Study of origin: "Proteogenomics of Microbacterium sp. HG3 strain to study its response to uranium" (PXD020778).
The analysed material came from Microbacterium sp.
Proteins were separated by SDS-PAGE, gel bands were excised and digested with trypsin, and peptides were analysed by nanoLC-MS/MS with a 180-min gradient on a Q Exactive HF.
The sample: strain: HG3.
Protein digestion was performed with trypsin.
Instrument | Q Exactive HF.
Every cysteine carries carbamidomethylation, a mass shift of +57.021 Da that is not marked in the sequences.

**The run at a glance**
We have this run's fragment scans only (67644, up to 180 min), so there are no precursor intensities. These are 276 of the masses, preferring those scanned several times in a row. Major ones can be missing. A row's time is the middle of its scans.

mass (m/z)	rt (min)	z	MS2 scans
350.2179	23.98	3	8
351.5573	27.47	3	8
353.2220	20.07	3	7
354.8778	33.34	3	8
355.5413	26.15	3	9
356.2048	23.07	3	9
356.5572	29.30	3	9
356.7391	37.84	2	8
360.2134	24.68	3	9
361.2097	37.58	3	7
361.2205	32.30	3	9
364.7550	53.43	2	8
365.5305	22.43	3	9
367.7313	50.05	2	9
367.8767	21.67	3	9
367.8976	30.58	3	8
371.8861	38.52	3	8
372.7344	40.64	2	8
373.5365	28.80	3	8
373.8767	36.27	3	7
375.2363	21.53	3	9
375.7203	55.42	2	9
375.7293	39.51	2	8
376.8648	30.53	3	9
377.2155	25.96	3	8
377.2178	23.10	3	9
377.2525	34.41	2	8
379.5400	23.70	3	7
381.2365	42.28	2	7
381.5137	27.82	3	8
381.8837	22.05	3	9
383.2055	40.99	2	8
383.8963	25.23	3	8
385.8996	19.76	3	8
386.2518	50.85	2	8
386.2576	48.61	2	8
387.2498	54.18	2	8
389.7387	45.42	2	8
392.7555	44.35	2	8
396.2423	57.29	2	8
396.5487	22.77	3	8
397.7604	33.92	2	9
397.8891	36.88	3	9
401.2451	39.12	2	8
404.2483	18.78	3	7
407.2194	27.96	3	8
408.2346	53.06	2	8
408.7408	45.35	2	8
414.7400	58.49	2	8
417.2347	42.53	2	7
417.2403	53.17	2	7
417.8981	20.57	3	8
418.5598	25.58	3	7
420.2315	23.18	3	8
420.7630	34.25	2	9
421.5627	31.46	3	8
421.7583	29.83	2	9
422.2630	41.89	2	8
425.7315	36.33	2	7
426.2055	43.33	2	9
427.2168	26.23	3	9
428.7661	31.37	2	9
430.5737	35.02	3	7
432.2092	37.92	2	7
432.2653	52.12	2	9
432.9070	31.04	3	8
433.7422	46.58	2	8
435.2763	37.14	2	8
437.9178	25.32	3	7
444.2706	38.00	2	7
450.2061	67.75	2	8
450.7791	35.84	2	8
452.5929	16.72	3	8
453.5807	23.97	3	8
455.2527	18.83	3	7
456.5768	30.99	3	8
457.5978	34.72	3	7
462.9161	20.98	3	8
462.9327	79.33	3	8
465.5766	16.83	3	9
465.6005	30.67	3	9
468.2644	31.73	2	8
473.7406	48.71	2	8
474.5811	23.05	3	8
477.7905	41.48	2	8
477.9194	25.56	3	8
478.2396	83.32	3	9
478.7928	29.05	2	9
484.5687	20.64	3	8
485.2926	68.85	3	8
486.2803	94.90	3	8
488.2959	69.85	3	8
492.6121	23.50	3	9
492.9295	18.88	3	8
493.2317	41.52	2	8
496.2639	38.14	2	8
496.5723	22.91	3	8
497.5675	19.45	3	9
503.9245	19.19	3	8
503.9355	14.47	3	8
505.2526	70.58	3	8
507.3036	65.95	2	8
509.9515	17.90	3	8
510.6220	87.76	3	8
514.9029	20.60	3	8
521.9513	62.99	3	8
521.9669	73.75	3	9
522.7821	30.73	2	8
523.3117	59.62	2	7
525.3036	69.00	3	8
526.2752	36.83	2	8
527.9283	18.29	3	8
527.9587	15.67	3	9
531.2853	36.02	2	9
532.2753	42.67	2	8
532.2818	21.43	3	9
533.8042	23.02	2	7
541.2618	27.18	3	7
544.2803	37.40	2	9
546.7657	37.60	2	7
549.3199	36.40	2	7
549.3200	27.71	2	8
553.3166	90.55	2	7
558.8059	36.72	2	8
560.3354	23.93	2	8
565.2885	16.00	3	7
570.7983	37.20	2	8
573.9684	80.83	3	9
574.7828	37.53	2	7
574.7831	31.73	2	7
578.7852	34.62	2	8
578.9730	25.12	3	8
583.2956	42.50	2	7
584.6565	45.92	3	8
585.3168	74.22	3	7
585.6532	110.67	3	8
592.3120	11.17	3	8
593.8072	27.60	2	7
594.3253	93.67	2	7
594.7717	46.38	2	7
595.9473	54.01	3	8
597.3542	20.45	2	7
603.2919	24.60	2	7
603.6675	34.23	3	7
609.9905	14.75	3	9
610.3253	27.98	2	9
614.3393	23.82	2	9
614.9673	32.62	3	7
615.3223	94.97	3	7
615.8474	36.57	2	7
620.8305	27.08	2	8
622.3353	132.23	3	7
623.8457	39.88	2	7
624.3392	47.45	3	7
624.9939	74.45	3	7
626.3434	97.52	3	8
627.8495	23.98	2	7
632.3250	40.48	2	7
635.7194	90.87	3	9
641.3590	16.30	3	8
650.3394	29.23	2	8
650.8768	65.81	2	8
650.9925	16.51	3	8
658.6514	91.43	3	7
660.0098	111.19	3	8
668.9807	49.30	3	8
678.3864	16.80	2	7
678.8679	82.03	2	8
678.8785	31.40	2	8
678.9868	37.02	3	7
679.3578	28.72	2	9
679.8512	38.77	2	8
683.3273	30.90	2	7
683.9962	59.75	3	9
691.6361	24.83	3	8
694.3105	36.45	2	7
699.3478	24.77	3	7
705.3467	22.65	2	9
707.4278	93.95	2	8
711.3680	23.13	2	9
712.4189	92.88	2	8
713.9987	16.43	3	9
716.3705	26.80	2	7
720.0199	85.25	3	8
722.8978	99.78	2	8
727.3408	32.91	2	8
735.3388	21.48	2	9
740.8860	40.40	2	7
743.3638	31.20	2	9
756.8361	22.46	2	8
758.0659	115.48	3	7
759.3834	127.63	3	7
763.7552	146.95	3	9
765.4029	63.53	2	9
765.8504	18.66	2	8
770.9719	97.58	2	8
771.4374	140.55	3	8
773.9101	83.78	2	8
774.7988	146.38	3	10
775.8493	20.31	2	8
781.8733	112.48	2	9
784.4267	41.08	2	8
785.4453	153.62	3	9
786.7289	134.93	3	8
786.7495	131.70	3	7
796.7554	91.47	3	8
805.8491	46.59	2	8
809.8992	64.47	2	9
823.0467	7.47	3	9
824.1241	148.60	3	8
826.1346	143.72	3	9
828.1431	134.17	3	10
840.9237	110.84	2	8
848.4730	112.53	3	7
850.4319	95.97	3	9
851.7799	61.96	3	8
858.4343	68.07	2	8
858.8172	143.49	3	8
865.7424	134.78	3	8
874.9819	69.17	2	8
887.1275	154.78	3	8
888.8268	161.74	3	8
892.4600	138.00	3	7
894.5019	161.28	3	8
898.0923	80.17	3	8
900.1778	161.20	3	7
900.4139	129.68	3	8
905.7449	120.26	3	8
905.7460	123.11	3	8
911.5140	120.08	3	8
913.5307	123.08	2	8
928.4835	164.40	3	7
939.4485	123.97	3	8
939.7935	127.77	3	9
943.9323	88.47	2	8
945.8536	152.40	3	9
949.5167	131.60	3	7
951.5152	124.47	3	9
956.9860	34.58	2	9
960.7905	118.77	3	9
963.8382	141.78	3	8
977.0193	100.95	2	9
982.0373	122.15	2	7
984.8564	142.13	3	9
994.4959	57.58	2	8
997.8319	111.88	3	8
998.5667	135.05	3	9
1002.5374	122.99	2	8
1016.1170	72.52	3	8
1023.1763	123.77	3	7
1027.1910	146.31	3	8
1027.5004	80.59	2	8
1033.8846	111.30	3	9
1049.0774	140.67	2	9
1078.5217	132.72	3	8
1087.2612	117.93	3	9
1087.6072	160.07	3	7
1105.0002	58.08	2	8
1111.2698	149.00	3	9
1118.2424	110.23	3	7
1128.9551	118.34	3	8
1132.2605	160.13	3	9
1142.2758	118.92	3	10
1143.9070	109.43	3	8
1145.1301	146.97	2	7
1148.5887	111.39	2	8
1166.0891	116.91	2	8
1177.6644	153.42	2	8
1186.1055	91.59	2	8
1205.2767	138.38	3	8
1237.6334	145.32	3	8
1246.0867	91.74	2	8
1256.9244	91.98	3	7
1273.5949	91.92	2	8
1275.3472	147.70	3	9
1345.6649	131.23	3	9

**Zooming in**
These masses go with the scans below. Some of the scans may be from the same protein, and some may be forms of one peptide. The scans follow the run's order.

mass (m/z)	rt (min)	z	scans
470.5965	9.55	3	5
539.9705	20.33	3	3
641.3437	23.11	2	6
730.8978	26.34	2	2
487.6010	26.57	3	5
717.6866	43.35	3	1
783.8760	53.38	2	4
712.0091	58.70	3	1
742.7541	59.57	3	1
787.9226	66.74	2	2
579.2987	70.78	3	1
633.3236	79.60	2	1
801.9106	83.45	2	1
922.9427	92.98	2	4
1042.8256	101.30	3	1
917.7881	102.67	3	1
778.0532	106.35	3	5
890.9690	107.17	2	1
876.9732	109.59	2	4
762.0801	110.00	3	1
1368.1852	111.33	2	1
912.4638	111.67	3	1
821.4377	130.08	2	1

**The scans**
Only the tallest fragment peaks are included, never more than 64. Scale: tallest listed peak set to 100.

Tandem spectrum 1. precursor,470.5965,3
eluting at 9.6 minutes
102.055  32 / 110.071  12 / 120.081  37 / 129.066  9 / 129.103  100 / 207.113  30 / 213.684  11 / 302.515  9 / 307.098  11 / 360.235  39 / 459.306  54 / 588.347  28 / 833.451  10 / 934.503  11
First choice: KLSFTGSTEVGRK (90%)
From: NAD-dependent succinate-semialdehyde dehydrogenase (NMQ05_14295, A0ACD4B3R4, Microbacterium maritypicum)
Peak annotations: 102.055 imm. E; 120.081 imm. F; 129.103 y1-H2O; 360.235 y3; 459.306 y4; 588.347 y5; 833.451 y8; 934.503 y9

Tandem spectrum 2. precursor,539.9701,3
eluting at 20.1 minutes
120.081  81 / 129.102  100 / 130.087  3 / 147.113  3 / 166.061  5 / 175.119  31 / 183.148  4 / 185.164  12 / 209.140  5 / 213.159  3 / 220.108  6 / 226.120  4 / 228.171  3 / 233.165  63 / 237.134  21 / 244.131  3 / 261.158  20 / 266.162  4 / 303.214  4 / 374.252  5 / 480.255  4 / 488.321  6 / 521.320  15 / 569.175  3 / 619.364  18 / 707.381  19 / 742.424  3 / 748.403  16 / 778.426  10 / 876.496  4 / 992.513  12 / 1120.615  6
First choice: FIVHKDVAGEFAKR isolated at M+1 (99%)
From: NAD-dependent succinate-semialdehyde dehydrogenase (NMQ05_14295, A0ACD4B3R4, Microbacterium maritypicum)
Peak annotations: 120.081 imm. F; 175.119 y1; 185.164 int(IV-CO); 209.140 int(VH-CO); 213.159 int(IV); 233.165 a2; 237.134 int(VH); 244.131 int(KD); 261.158 b2; 266.162 int(HK); 303.214 y2; 374.252 y3; 480.255 int(VHKD); 521.320 y4; 707.381 y6; 778.426 y7; 992.513 y9; 1120.615 y10

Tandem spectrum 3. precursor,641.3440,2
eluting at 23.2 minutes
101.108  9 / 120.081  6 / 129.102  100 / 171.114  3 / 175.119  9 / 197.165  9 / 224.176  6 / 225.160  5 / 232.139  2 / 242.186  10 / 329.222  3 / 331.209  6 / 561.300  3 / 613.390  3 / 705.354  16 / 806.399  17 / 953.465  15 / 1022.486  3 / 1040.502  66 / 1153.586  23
Against scan 1, this peptide measures about 128.09 Da lighter. Shifted by that mass: scan 1's y3 to 232.139 (y2 here), y4 to 331.209 (y3 here), y8 to 705.354 (y7 here), y9 to 806.399 (y8 here).
First choice: KLSFTGSTEVGR (99%)
From: NAD-dependent succinate-semialdehyde dehydrogenase (NMQ05_14295, A0ACD4B3R4, Microbacterium maritypicum)
Peak annotations: 101.108 a1; 120.081 imm. F; 175.119 y1; 224.176 b2-H2O; 225.160 b2-NH3; 232.139 y2; 242.186 b2; 329.222 b3; 331.209 y3; 561.300 y5; 705.354 y7; 806.399 y8; 953.465 y9; 1022.486 y10-H2O; 1040.502 y10; 1153.586 y11

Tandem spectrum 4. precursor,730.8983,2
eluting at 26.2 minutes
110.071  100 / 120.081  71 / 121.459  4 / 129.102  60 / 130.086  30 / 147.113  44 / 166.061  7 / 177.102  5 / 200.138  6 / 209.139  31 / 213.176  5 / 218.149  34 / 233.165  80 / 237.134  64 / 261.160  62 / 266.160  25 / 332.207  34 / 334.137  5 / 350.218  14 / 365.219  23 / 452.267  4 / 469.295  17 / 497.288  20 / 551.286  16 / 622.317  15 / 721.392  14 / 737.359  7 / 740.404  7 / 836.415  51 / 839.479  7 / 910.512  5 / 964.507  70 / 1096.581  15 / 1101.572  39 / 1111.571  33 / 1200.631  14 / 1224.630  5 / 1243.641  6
First choice: FIVHKDVAGEFAK (99%)
From: NAD-dependent succinate-semialdehyde dehydrogenase (NMQ05_14295, A0ACD4B3R4, Microbacterium maritypicum)
Peak annotations: 110.071 imm. H; 120.081 imm. F; 129.102 y1-H2O; 130.086 y1-NH3; 147.113 y1; 200.138 y2-H2O; 209.139 int(VH-CO); 218.149 y2; 233.165 a2; 237.134 int(VH); 261.160 b2; 266.160 int(HK); 334.137 int(GEF); 350.218 int(IVH); 365.219 y3; 469.295 a4; 497.288 b4; 551.286 y5; 622.317 y6; 721.392 y7; 740.404 b6; 836.415 y8; 839.479 b7; 910.512 b8; 964.507 y9; 1096.581 b10; 1101.572 y10; 1200.631 y11; 1243.641 b11

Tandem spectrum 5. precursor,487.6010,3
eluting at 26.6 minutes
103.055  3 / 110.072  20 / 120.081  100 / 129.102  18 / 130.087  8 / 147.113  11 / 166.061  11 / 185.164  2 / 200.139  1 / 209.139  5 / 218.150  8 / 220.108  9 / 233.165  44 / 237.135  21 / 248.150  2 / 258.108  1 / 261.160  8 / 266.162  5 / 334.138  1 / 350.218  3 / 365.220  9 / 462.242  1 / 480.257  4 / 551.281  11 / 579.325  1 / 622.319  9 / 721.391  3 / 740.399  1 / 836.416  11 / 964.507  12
Same neutral mass as scan 4, at another charge and at about the same time. The peaks in common include that scan's y1, y2, y3, y5, y6, y7, y8 and y9.
First choice: FIVHKDVAGEFAK (99%)
From: NAD-dependent succinate-semialdehyde dehydrogenase (NMQ05_14295, A0ACD4B3R4, Microbacterium maritypicum)
Peak annotations: 110.072 imm. H; 120.081 imm. F; 129.102 y1-H2O; 130.087 y1-NH3; 147.113 y1; 200.139 y2-H2O; 209.139 int(VH-CO); 218.150 y2; 233.165 a2; 237.135 int(VH); 258.108 int(AGE); 261.160 b2; 266.162 int(HK); 334.138 int(GEF); 350.218 int(IVH); 365.220 y3; 480.257 int(VHKD); 551.281 y5; 622.319 y6; 721.391 y7; 836.416 y8; 964.507 y9

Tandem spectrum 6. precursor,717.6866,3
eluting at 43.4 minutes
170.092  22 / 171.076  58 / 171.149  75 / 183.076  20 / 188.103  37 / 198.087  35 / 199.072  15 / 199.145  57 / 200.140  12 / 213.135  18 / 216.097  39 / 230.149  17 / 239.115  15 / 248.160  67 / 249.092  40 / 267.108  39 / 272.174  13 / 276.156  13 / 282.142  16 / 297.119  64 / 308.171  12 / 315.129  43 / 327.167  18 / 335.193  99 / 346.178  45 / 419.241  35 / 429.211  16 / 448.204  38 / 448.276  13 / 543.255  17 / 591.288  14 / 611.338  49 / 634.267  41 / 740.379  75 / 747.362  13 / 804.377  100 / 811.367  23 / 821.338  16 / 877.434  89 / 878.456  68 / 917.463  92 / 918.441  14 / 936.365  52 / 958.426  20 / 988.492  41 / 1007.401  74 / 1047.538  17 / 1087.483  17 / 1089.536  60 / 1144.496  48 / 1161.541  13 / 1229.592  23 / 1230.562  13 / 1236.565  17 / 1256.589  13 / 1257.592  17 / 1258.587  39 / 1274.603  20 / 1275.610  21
First choice: QSGVGREGGFEGIHEYLSTK (99%)
From: NAD-dependent succinate-semialdehyde dehydrogenase (NMQ05_14295, A0ACD4B3R4, Microbacterium maritypicum)
Peak annotations: 188.103 a2; 198.087 b2-H2O; 199.072 b2-NH3; 216.097 b2; 230.149 y2-H2O; 248.160 y2; 308.171 int(GIH); 335.193 y3; 429.211 b5; 448.276 y4; 543.255 int(IHEY); 611.338 y5; 740.379 y6; 811.367 b9-NH3; 877.434 y7; 958.426 b10-NH3; 1047.538 y9; 1087.483 b11-NH3; 1144.496 b12-NH3; 1161.541 b12; 1256.589 b13-H2O; 1257.592 b13-NH3; 1274.603 b13; 1275.610 b13 iso1

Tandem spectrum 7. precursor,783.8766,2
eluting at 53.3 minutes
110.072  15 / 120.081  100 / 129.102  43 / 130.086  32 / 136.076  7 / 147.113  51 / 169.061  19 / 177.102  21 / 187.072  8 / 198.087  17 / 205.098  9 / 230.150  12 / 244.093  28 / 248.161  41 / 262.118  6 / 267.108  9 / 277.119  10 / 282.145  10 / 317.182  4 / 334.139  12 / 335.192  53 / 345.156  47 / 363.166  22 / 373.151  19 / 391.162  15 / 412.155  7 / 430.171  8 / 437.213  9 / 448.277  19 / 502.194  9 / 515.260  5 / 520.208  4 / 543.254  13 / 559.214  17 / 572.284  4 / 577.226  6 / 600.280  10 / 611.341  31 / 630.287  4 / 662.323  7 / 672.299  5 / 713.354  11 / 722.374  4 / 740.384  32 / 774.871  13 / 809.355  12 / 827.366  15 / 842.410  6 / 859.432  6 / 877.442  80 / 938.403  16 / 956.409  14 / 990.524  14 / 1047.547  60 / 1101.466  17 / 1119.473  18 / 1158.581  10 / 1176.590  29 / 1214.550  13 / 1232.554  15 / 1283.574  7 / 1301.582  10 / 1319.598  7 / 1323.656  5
Relative to scan 6, this peptide measures about 584.30 Da lighter. Shared peaks include that scan's y2, y3, y4, y5, y6, y7 and y9.
First choice: EGGFEGIHEYLSTK (99%)
From: NAD-dependent succinate-semialdehyde dehydrogenase (NMQ05_14295, A0ACD4B3R4, Microbacterium maritypicum)
Peak annotations: 110.072 imm. H; 120.081 imm. F; 129.102 y1-H2O; 130.086 y1-NH3; 136.076 imm. Y; 147.113 y1; 169.061 b2-H2O; 177.102 int(GF-CO); 187.072 b2; 205.098 int(GF); 230.150 y2-H2O; 244.093 b3; 248.161 y2; 262.118 int(GGF); 267.108 int(HE); 277.119 int(FE); 317.182 y3-H2O; 334.139 int(GFE); 335.192 y3; 363.166 a4; 373.151 b4-H2O; 391.162 b4; 430.171 int(HEY); 437.213 int(EGIH); 448.277 y4; 502.194 b5-H2O; 520.208 b5; 543.254 int(IHEY); 559.214 b6-H2O; 577.226 b6; 611.341 y5; 672.299 b7-H2O; 722.374 y6-H2O; 740.384 y6; 774.871 p-H2O²⁺; 809.355 b8-H2O; 827.366 b8; 859.432 y7-H2O; 877.442 y7; 938.403 b9-H2O; 956.409 b9; 990.524 y8; 1047.547 y9; 1101.466 b10-H2O; 1119.473 b10; 1158.581 y10-H2O; 1176.590 y10; 1214.550 b11-H2O; 1232.554 b11; 1301.582 b12-H2O; 1319.598 b12; 1323.656 y11

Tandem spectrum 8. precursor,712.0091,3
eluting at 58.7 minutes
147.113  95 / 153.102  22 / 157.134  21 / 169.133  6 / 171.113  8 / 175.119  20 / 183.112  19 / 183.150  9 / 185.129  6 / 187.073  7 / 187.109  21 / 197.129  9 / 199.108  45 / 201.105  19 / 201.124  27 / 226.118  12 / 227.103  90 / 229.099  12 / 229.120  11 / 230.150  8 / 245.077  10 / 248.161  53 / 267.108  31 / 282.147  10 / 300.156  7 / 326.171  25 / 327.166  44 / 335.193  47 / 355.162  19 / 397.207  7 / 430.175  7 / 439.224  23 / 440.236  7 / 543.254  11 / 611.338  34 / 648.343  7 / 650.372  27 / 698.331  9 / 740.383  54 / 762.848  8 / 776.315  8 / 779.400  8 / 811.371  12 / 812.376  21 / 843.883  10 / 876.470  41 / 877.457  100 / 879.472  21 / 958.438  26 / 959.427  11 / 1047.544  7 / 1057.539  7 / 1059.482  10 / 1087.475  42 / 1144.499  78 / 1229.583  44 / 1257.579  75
Compared with scan 6, the neutral mass is about 17.03 Da lighter. The peaks in common include scan 6's y2, y3, y5, y6 and y9. Shifted by that mass: that scan's b12 to 1144.499, b13 to 1257.579.
First choice: (pyro)-QSGVGREGGFEGIHEYLSTK (99%)
From: NAD-dependent succinate-semialdehyde dehydrogenase (NMQ05_14295, A0ACD4B3R4, Microbacterium maritypicum)
Peak annotations: 147.113 y1; 171.113 int(GI); 183.112 int(LS-H2O); 187.073 int(EG); 201.124 int(LS); 230.150 y2-H2O; 248.161 y2; 267.108 int(HE); 282.147 int(EGI-H2O); 300.156 int(EGI); 327.166 a4; 335.193 y3; 355.162 b4; 430.175 int(HEY); 439.224 y7²⁺; 543.254 int(IHEY); 611.338 y5; 740.383 y6; 811.371 b9; 843.883 b16²⁺; 877.457 y7; 958.438 b10; 1047.544 y9; 1059.482 a11; 1087.475 b11; 1144.499 b12; 1229.583 a13; 1257.579 b13

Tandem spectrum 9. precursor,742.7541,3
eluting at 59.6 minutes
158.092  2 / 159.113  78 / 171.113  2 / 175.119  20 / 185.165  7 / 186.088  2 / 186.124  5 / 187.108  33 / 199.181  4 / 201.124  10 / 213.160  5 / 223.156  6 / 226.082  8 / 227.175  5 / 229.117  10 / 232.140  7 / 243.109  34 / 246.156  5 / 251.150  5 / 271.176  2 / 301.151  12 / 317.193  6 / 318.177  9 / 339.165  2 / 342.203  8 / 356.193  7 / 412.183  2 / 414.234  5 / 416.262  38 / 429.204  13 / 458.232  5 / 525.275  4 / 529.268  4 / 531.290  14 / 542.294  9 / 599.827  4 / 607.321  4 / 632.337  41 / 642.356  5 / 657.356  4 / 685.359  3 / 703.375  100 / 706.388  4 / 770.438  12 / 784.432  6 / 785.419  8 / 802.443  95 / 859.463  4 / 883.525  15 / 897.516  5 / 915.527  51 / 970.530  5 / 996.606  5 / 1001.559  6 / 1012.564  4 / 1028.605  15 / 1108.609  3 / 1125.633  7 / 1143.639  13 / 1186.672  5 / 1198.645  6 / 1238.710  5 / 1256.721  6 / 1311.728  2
First choice: SVNQLKDGKLDILVATDVAAR (99%)
From: ATP-dependent RNA helicase DeaD (deaD, A0A4Y4B6P1, Microbacterium maritypicum)
Peak annotations: 158.092 y1-NH3; 159.113 a2; 171.113 int(VA); 175.119 y1; 185.165 int(LV-CO); 186.124 int(GK); 187.108 b2; 199.181 int(IL-CO); 201.124 int(LD-CO); 213.160 int(LV); 227.175 int(IL); 229.117 int(LD); 243.109 int(NQ); 246.156 y2; 301.151 b3; 317.193 y3; 342.203 int(LDI); 412.183 b4-NH3; 414.234 int(LKDG); 416.262 y4; 531.290 y5; 542.294 b5; 599.827 b11²⁺; 632.337 y6; 685.359 y7-H2O; 703.375 y7; 784.432 y8-H2O; 785.419 b7; 802.443 y8; 897.516 y9-H2O; 915.527 y9; 970.530 b9; 1028.605 y10; 1125.633 y11-H2O; 1143.639 y11; 1198.645 b11; 1238.710 y12-H2O; 1256.721 y12; 1311.728 b12
Probably co-isolated: GAGLGKDVLLLTDGR/2 at m/z 742.93, with 186.088 b3; 232.140 y2; 356.193 b5; 1001.559 y9; 1186.672 y11

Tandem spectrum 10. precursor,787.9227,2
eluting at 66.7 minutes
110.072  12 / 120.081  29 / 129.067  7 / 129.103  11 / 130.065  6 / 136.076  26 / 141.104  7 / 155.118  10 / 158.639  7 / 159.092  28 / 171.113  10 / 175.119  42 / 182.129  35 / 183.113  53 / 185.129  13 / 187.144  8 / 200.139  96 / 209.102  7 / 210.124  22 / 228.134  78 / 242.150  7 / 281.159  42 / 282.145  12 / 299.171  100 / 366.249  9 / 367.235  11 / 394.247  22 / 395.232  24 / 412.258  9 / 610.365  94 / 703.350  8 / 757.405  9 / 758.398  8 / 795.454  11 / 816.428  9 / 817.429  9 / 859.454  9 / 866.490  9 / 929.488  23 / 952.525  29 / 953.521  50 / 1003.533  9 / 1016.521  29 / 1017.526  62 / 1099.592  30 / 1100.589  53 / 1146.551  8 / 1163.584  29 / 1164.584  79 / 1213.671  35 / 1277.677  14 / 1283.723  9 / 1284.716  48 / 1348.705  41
First choice: QVALFSATM(ox)PPQIR (99%)
From: ATP-dependent RNA helicase DeaD (deaD, A0A4Y4B6P1, Microbacterium maritypicum)
Peak annotations: 120.081 imm. F; 171.113 int(VA); 175.119 y1; 185.129 int(AL); 200.139 a2; 210.124 b2-H2O; 228.134 b2; 242.150 int(QI); 281.159 b3-H2O; 282.145 b3-NH3; 299.171 b3; 394.247 b4-H2O; 395.232 b4-NH3; 412.258 b4; 610.365 y5; 757.405 y6; 929.488 y8; 952.525 y9-CH4SO; 1016.521 y9; 1099.592 y10-CH4SO; 1146.551 y10-NH3; 1163.584 y10

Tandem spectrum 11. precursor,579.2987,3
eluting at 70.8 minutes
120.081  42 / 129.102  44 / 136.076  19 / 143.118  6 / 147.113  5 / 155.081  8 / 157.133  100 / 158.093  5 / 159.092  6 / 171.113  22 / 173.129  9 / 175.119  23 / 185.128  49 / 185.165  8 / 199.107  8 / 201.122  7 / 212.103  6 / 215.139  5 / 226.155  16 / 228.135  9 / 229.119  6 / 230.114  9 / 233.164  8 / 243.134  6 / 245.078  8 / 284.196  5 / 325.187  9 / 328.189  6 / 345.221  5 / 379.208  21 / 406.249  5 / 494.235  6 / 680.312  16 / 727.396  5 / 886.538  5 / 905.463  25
First choice: TPGGLLYEPKWDGFR (90%)
From: DNA ligase (ATP) (F6W70_14350, A0AAD3X3N5, Microbacterium maritypicum)
Peak annotations: 120.081 imm. F; 136.076 imm. Y; 158.093 y1-NH3; 159.092 imm. W; 171.113 a2; 175.119 y1; 199.107 b2; 212.103 int(PGG); 228.135 a3; 284.196 int(GLL); 325.187 int(PGGL); 379.208 y3; 494.235 y4; 680.312 y5; 905.463 y7

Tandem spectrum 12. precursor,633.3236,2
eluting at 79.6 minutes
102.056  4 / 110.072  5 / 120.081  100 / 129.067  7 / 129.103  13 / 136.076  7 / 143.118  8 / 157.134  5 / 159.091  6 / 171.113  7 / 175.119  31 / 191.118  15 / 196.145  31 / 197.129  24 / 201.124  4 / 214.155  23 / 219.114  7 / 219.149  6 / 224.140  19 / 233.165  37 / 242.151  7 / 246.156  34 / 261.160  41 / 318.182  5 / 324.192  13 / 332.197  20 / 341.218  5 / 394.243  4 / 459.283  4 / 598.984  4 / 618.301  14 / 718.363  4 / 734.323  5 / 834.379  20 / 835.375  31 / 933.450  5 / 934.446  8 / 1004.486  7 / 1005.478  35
First choice: LFAVTDWADAR isolated at M+1 (99%)
Peak annotations: 120.081 imm. F; 143.118 int(AV-CO); 159.091 imm. W; 171.113 int(AV); 175.119 y1; 191.118 int(FA-CO); 201.124 int(VT); 219.114 int(FA); 233.165 a2; 246.156 y2; 261.160 b2; 318.182 int(FAV); 332.197 b3; 618.301 y5; 834.379 y7; 933.450 y8; 934.446 y8 iso1; 1004.486 y9

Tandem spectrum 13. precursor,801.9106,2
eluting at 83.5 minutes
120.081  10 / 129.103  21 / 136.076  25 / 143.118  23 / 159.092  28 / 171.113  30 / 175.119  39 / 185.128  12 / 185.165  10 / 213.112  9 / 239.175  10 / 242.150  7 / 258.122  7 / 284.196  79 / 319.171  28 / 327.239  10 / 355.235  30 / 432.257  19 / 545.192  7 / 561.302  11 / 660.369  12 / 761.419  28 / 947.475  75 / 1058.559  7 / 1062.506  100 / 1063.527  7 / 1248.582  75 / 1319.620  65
First choice: GLIAWDGETVEIGSR (99%)
From: DNA ligase (ATP) (F6W70_14350, A0AAD3X3N5, Microbacterium maritypicum)
Peak annotations: 143.118 a2; 159.092 imm. W; 171.113 b2; 175.119 y1; 185.128 int(IA); 258.122 int(AW); 284.196 b3; 319.171 y3; 327.239 a4; 355.235 b4; 432.257 y4; 561.302 y5; 660.369 y6; 761.419 y7; 947.475 y9; 1062.506 y10; 1248.582 y11; 1319.620 y12

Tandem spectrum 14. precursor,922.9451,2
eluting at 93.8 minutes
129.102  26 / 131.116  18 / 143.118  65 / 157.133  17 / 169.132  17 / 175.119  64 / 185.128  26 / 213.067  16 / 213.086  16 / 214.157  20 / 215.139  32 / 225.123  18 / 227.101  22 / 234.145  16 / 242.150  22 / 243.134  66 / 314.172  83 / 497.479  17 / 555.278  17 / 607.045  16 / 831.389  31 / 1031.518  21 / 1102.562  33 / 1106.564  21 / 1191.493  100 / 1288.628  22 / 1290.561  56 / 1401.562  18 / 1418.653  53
First choice: ELALQVCEAFESYASK (99%)
From: ATP-dependent RNA helicase DeaD (deaD, A0A4Y4B6P1, Microbacterium maritypicum)
Peak annotations: 129.102 y1-H2O; 157.133 int(LA-CO); 185.128 int(LA); 214.157 int(LQ-CO); 215.139 a2; 225.123 b2-H2O; 234.145 y2; 242.150 int(LQ); 243.134 b2; 314.172 b3; 555.278 y5; 831.389 y7; 1191.493 y10; 1290.561 y11

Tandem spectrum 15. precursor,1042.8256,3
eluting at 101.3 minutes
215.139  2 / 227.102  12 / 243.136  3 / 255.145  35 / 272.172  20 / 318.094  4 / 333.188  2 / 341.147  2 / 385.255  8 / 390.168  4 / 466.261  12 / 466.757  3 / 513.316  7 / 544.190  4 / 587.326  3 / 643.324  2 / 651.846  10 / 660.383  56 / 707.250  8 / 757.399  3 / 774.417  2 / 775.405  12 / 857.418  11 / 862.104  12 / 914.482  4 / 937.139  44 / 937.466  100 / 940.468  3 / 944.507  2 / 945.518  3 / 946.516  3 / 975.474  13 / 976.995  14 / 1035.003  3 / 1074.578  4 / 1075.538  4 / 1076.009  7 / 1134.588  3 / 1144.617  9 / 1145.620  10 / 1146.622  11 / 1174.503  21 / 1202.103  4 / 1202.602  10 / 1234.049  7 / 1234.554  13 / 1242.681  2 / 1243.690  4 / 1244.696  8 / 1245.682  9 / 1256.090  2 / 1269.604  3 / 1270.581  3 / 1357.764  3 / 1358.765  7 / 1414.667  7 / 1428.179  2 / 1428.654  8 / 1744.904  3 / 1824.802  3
First choice: SDDPEYPRVDTYGSLEELERDFGALPR (90%)
Peak annotations: 215.139 int(LE-CO); 227.102 int(PE); 243.136 int(LE); 255.145 y2-NH3; 272.172 y2; 318.094 b3; 385.255 y3; 390.168 int(PEY); 466.261 y8²⁺; 513.316 y5; 544.190 b5; 587.326 y10²⁺; 643.324 y11-NH3²⁺; 651.846 y11²⁺; 660.383 y6; 707.250 b6; 757.399 y7-H2O; 775.405 y7; 914.482 y8-NH3; 937.139 y24³⁺; 937.466 y24³⁺ iso1; 975.474 y25³⁺; 976.995 y17²⁺; 1075.538 y19-NH3²⁺; 1174.503 b10; 1202.103 y21-NH3²⁺; 1202.602 y21-NH3²⁺ iso1; 1234.049 b21²⁺; 1234.554 b21²⁺ iso1; 1824.802 b16

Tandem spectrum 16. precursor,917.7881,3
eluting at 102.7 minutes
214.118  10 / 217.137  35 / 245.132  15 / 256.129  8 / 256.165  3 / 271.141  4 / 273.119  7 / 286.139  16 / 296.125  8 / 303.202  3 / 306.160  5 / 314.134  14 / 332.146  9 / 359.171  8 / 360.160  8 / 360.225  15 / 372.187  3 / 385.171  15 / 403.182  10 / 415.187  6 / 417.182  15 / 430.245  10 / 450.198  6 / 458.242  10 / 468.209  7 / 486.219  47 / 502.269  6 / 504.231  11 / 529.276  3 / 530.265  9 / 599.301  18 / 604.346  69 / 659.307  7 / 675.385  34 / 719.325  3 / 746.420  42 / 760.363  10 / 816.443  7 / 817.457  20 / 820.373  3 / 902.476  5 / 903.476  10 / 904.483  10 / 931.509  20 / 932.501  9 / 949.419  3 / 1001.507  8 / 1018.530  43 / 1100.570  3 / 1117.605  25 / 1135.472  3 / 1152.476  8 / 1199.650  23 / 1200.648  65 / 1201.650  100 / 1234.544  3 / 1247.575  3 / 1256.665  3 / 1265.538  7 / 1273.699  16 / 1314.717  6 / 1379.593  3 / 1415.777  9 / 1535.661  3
First choice: MIDGLETGMM(ox)GLNVGVVSNAAAPFGGVK (90%); or MIDGLETGM(ox)MGLNVGVVSNAAAPFGGVK (10%)
These differ only in where the modification sits.
From: NAD-dependent succinate-semialdehyde dehydrogenase (NMQ05_14295, A0ACD4B3R4, Microbacterium maritypicum)
Peak annotations (top candidate): 214.118 int(NV); 217.137 a2; 245.132 b2; 256.165 int(VGV); 271.141 int(NVG); 273.119 int(SNA); 286.139 int(IDG); 303.202 y3; 359.171 int(PFGG); 360.160 b3; 360.225 y4; 372.187 int(VSNA); 417.182 b4; 458.242 int(PFGGV); 502.269 a5; 530.265 b5; 604.346 y6; 659.307 b6; 675.385 y7; 746.420 y8; 760.363 b7; 817.457 y9; 902.476 y19²⁺; 931.509 y10; 1001.507 y11-NH3; 1018.530 y11; 1100.570 y12-NH3; 1117.605 y12; 1152.476 b11; 1199.650 y13-NH3; 1256.665 y14-NH3; 1273.699 y14; 1379.593 b13

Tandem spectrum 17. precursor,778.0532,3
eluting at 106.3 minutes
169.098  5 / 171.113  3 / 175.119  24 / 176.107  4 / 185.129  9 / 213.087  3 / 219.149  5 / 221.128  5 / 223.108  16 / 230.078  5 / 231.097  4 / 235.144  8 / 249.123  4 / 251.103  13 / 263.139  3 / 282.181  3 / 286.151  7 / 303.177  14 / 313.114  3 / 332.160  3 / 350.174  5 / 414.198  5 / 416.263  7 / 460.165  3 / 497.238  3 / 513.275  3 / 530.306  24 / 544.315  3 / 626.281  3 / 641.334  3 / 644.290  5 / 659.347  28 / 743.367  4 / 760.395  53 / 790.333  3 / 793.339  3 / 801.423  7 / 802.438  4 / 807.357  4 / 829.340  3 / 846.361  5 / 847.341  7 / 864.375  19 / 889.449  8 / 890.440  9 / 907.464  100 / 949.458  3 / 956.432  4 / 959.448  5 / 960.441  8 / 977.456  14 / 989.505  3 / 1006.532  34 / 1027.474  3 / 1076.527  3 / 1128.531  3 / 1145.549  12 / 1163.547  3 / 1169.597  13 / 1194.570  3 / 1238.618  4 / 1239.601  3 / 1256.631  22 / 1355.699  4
First choice: LANDTEYGLVSYVFTENLQR (99%)
From: NAD-dependent succinate-semialdehyde dehydrogenase (NMQ05_14295, A0ACD4B3R4, Microbacterium maritypicum)
Peak annotations: 171.113 int(GL); 175.119 y1; 185.129 b2; 213.087 int(TE-H2O); 221.128 int(FT-CO); 223.108 int(SY-CO); 230.078 int(ND); 231.097 int(TE); 235.144 int(YV-CO); 249.123 int(FT); 251.103 int(SY); 263.139 int(YV); 286.151 y2-NH3; 303.177 y2; 414.198 b4; 416.263 y3; 460.165 int(NDTE); 497.238 b5-H2O; 513.275 y4-NH3; 530.306 y4; 626.281 b6-H2O; 641.334 y5-H2O; 644.290 b6; 659.347 y5; 743.367 y6-NH3; 760.395 y6; 790.333 b7-NH3; 807.357 b7; 846.361 b8-H2O; 847.341 b8-NH3; 864.375 b8; 889.449 y7-H2O; 890.440 y7-NH3; 907.464 y7; 949.458 a9; 959.448 b9-H2O; 960.441 b9-NH3; 977.456 b9; 989.505 y8-NH3; 1006.532 y8; 1076.527 b10; 1145.549 b11-H2O; 1169.597 y9; 1238.618 y10-H2O; 1239.601 y10-NH3; 1256.631 y10; 1355.699 y11

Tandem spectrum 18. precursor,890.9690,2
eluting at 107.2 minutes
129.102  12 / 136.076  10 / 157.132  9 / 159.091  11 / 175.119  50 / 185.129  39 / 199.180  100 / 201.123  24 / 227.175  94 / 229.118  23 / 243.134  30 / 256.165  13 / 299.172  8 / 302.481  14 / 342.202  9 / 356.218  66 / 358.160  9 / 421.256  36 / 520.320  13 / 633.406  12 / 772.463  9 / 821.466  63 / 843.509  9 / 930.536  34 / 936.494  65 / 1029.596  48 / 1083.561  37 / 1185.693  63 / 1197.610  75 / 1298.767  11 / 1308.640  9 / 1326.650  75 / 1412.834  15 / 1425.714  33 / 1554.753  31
First choice: ILEVENFDGMIVFVR (99%)
From: ATP-dependent RNA helicase DeaD (deaD, A0A4Y4B6P1, Microbacterium maritypicum)
Peak annotations: 175.119 y1; 199.180 a2; 201.123 int(EV-CO); 227.175 b2; 229.118 int(EV); 243.134 int(LE); 342.202 int(LEV); 356.218 b3; 358.160 int(EVE); 421.256 y3; 520.320 y4; 633.406 y5; 821.466 y7; 936.494 y8; 1083.561 y9; 1197.610 y10; 1308.640 y11-H2O; 1326.650 y11; 1425.714 y12; 1554.753 y13
Probably co-isolated: AIALNLGVVSAGALVSGLR/2 at m/z 891.04, with 185.129 b2; 256.165 b3; 772.463 y8; 930.536 y10; 1029.596 y11; 1185.693 y13; 1298.767 y14

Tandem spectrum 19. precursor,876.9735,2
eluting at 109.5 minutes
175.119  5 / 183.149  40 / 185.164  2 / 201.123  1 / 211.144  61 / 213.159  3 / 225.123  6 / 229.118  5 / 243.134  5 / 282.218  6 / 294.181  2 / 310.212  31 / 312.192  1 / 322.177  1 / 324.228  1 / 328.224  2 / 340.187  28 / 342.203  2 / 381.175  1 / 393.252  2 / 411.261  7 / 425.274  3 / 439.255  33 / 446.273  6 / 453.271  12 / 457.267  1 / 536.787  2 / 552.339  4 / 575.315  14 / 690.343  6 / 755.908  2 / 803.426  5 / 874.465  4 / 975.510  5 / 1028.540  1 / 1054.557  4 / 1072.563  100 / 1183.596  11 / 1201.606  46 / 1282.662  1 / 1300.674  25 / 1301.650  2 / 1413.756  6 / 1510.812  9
First choice: (ac)-SIPLVEPTALDEGTLR (99%)
Peak annotations: 175.119 y1; 183.149 int(IP-CO); 185.164 int(LV-CO); 201.123 int(VE-CO); 211.144 int(IP); 213.159 int(LV); 225.123 b2-H2O; 229.118 int(VE); 243.134 b2; 310.212 int(PLV); 312.192 a3; 322.177 b3-H2O; 324.228 int(IPL); 340.187 b3; 342.203 int(LVE); 425.274 a4; 439.255 int(PLVE); 446.273 y4; 453.271 b4; 536.787 y10²⁺; 552.339 b5; 575.315 y5; 690.343 y6; 755.908 y14²⁺; 803.426 y7; 874.465 y8; 975.510 y9; 1054.557 y10-H2O; 1072.563 y10; 1183.596 y11-H2O; 1201.606 y11; 1282.662 y12-H2O; 1300.674 y12; 1413.756 y13; 1510.812 y14

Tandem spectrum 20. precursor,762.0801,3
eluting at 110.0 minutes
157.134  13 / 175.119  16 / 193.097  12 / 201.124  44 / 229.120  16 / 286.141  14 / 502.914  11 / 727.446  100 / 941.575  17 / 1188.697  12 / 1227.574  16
First choice: DLGYETPSPIQAATIPTLLAGR (60%)
From: ATP-dependent RNA helicase DeaD (deaD, A0A4Y4B6P1, Microbacterium maritypicum), if the peptide is right
Peak annotations: 175.119 y1; 201.124 a2; 229.120 b2; 286.141 b3; 727.446 y7; 941.575 y9

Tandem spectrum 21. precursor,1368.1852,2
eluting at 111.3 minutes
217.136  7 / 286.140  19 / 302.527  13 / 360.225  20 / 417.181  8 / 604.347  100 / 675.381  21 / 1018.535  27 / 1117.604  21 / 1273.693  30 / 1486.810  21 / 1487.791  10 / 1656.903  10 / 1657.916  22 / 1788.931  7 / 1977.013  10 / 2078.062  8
Against scan 16, this peptide measures about 15.99 Da lighter. Recurring here: scan 16's b4, y4, y6, y7, y11, y12 and y14.
First choice: MIDGLETGMMGLNVGVVSNAAAPFGGVK (90%)
From: NAD-dependent succinate-semialdehyde dehydrogenase (NMQ05_14295, A0ACD4B3R4, Microbacterium maritypicum)
Peak annotations: 217.136 a2; 286.140 int(IDG); 360.225 y4; 417.181 b4; 604.347 y6; 675.381 y7; 1018.535 y11; 1117.604 y12; 1273.693 y14; 1486.810 y16; 1656.903 y18

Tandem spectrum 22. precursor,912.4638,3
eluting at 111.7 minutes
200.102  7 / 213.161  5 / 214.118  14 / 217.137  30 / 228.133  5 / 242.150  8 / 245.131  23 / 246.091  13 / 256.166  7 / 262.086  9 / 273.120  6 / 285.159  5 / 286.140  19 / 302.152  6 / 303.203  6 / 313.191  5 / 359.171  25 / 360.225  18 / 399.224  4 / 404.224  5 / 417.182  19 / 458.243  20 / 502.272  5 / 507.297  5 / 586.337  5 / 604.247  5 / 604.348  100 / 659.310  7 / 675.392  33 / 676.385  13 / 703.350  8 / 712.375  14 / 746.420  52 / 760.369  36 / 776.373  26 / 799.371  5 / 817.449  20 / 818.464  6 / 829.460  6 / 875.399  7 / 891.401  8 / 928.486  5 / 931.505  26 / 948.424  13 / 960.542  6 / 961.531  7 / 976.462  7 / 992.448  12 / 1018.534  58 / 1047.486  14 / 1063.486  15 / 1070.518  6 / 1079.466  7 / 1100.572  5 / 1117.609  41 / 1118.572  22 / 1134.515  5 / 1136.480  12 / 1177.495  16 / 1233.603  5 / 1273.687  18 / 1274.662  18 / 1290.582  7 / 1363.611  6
Same neutral mass as scan 21, in a different charge state and at about the same time. Shared peaks include that scan's b4, y4, y6, y7, y11, y12 and y14.
First choice: MIDGLETGMMGLNVGVVSNAAAPFGGVK (90%)
From: NAD-dependent succinate-semialdehyde dehydrogenase (NMQ05_14295, A0ACD4B3R4, Microbacterium maritypicum)
Peak annotations: 214.118 int(NV); 217.137 a2; 228.133 int(LN); 245.131 b2; 256.166 int(VGV); 273.120 int(SNA); 285.159 int(GLN); 286.140 int(IDG); 302.152 int(MGL); 303.203 y3; 359.171 int(PFGG); 360.225 y4; 399.224 int(IDGL); 417.182 b4; 458.243 int(PFGGV); 507.297 y5; 604.348 y6; 659.310 b6; 675.392 y7; 746.420 y8; 760.369 b7; 799.371 b8-H2O; 817.449 y9; 931.505 y10; 948.424 b9; 1018.534 y11; 1079.466 b10; 1100.572 y12-NH3; 1117.609 y12; 1136.480 b11; 1273.687 y14; 1363.611 b13

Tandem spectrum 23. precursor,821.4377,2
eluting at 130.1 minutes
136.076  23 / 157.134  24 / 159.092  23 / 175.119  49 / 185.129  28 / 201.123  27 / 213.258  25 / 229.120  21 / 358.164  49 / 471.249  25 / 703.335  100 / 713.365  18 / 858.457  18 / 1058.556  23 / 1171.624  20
First choice: DIEILELLGGDDALR (99%)
Peak annotations: 157.134 int(AL-CO); 175.119 y1; 185.129 int(AL); 201.123 a2; 229.120 b2; 358.164 b3; 471.249 b4; 703.335 y7; 713.365 b6; 1058.556 y10; 1171.624 y11

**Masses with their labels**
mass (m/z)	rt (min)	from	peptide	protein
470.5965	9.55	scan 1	KLSFTGSTEVGRK	NAD-dependent succinate-semialdehyde dehydrogenase (A0ACD4B3R4)
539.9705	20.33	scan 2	FIVHKDVAGEFAKR isolated at M+1	NAD-dependent succinate-semialdehyde dehydrogenase (A0ACD4B3R4)
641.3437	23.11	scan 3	KLSFTGSTEVGR	NAD-dependent succinate-semialdehyde dehydrogenase (A0ACD4B3R4)
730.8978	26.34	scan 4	FIVHKDVAGEFAK	NAD-dependent succinate-semialdehyde dehydrogenase (A0ACD4B3R4)
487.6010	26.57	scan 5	FIVHKDVAGEFAK	NAD-dependent succinate-semialdehyde dehydrogenase (A0ACD4B3R4)
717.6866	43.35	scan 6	QSGVGREGGFEGIHEYLSTK	NAD-dependent succinate-semialdehyde dehydrogenase (A0ACD4B3R4)
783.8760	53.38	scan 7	EGGFEGIHEYLSTK	NAD-dependent succinate-semialdehyde dehydrogenase (A0ACD4B3R4)
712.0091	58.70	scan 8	(pyro)-QSGVGREGGFEGIHEYLSTK	NAD-dependent succinate-semialdehyde dehydrogenase (A0ACD4B3R4)
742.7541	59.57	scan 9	SVNQLKDGKLDILVATDVAAR	deaD
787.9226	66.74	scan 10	QVALFSATM(ox)PPQIR	deaD
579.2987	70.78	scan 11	TPGGLLYEPKWDGFR	DNA ligase (ATP) (A0AAD3X3N5)
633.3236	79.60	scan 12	LFAVTDWADAR isolated at M+1	-
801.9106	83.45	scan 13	GLIAWDGETVEIGSR	DNA ligase (ATP) (A0AAD3X3N5)
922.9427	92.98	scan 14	ELALQVCEAFESYASK	deaD
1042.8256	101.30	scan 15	SDDPEYPRVDTYGSLEELERDFGALPR	-
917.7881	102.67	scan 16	MIDGLETGMM(ox)GLNVGVVSNAAAPFGGVK (site uncertain)	NAD-dependent succinate-semialdehyde dehydrogenase (A0ACD4B3R4)
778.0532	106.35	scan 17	LANDTEYGLVSYVFTENLQR	NAD-dependent succinate-semialdehyde dehydrogenase (A0ACD4B3R4)
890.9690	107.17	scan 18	ILEVENFDGMIVFVR	deaD
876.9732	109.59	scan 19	(ac)-SIPLVEPTALDEGTLR	-
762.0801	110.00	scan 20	DLGYETPSPIQAATIPTLLAGR (uncertain)	deaD, if the peptide is right
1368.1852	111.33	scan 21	MIDGLETGMMGLNVGVVSNAAAPFGGVK	NAD-dependent succinate-semialdehyde dehydrogenase (A0ACD4B3R4)
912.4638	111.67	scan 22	MIDGLETGMMGLNVGVVSNAAAPFGGVK	NAD-dependent succinate-semialdehyde dehydrogenase (A0ACD4B3R4)
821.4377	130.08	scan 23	DIEILELLGGDDALR	-

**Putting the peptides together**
- Scans 1, 2, 3, 4, 5, 6, 7, 8, 16, 17, 21 and 22: 8 peptides of NAD-dependent succinate-semialdehyde dehydrogenase (NMQ05_14295, A0ACD4B3R4, Microbacterium maritypicum). These scans cover residues 233-245, 300-313, 411-430 and 434-481 of its 488 residues.
- Scans 9, 10, 14 and 18: 4 peptides of ATP-dependent RNA helicase DeaD (deaD, A0A4Y4B6P1, Microbacterium maritypicum). These scans cover residues 92-107, 189-202, 246-260 and 294-314 of its 608 residues. Scan 20 may belong here too.
- Scans 11 and 13: 2 peptides of DNA ligase (ATP) (F6W70_14350, A0AAD3X3N5, Microbacterium maritypicum). These scans cover residues 23-52 of its 347 residues.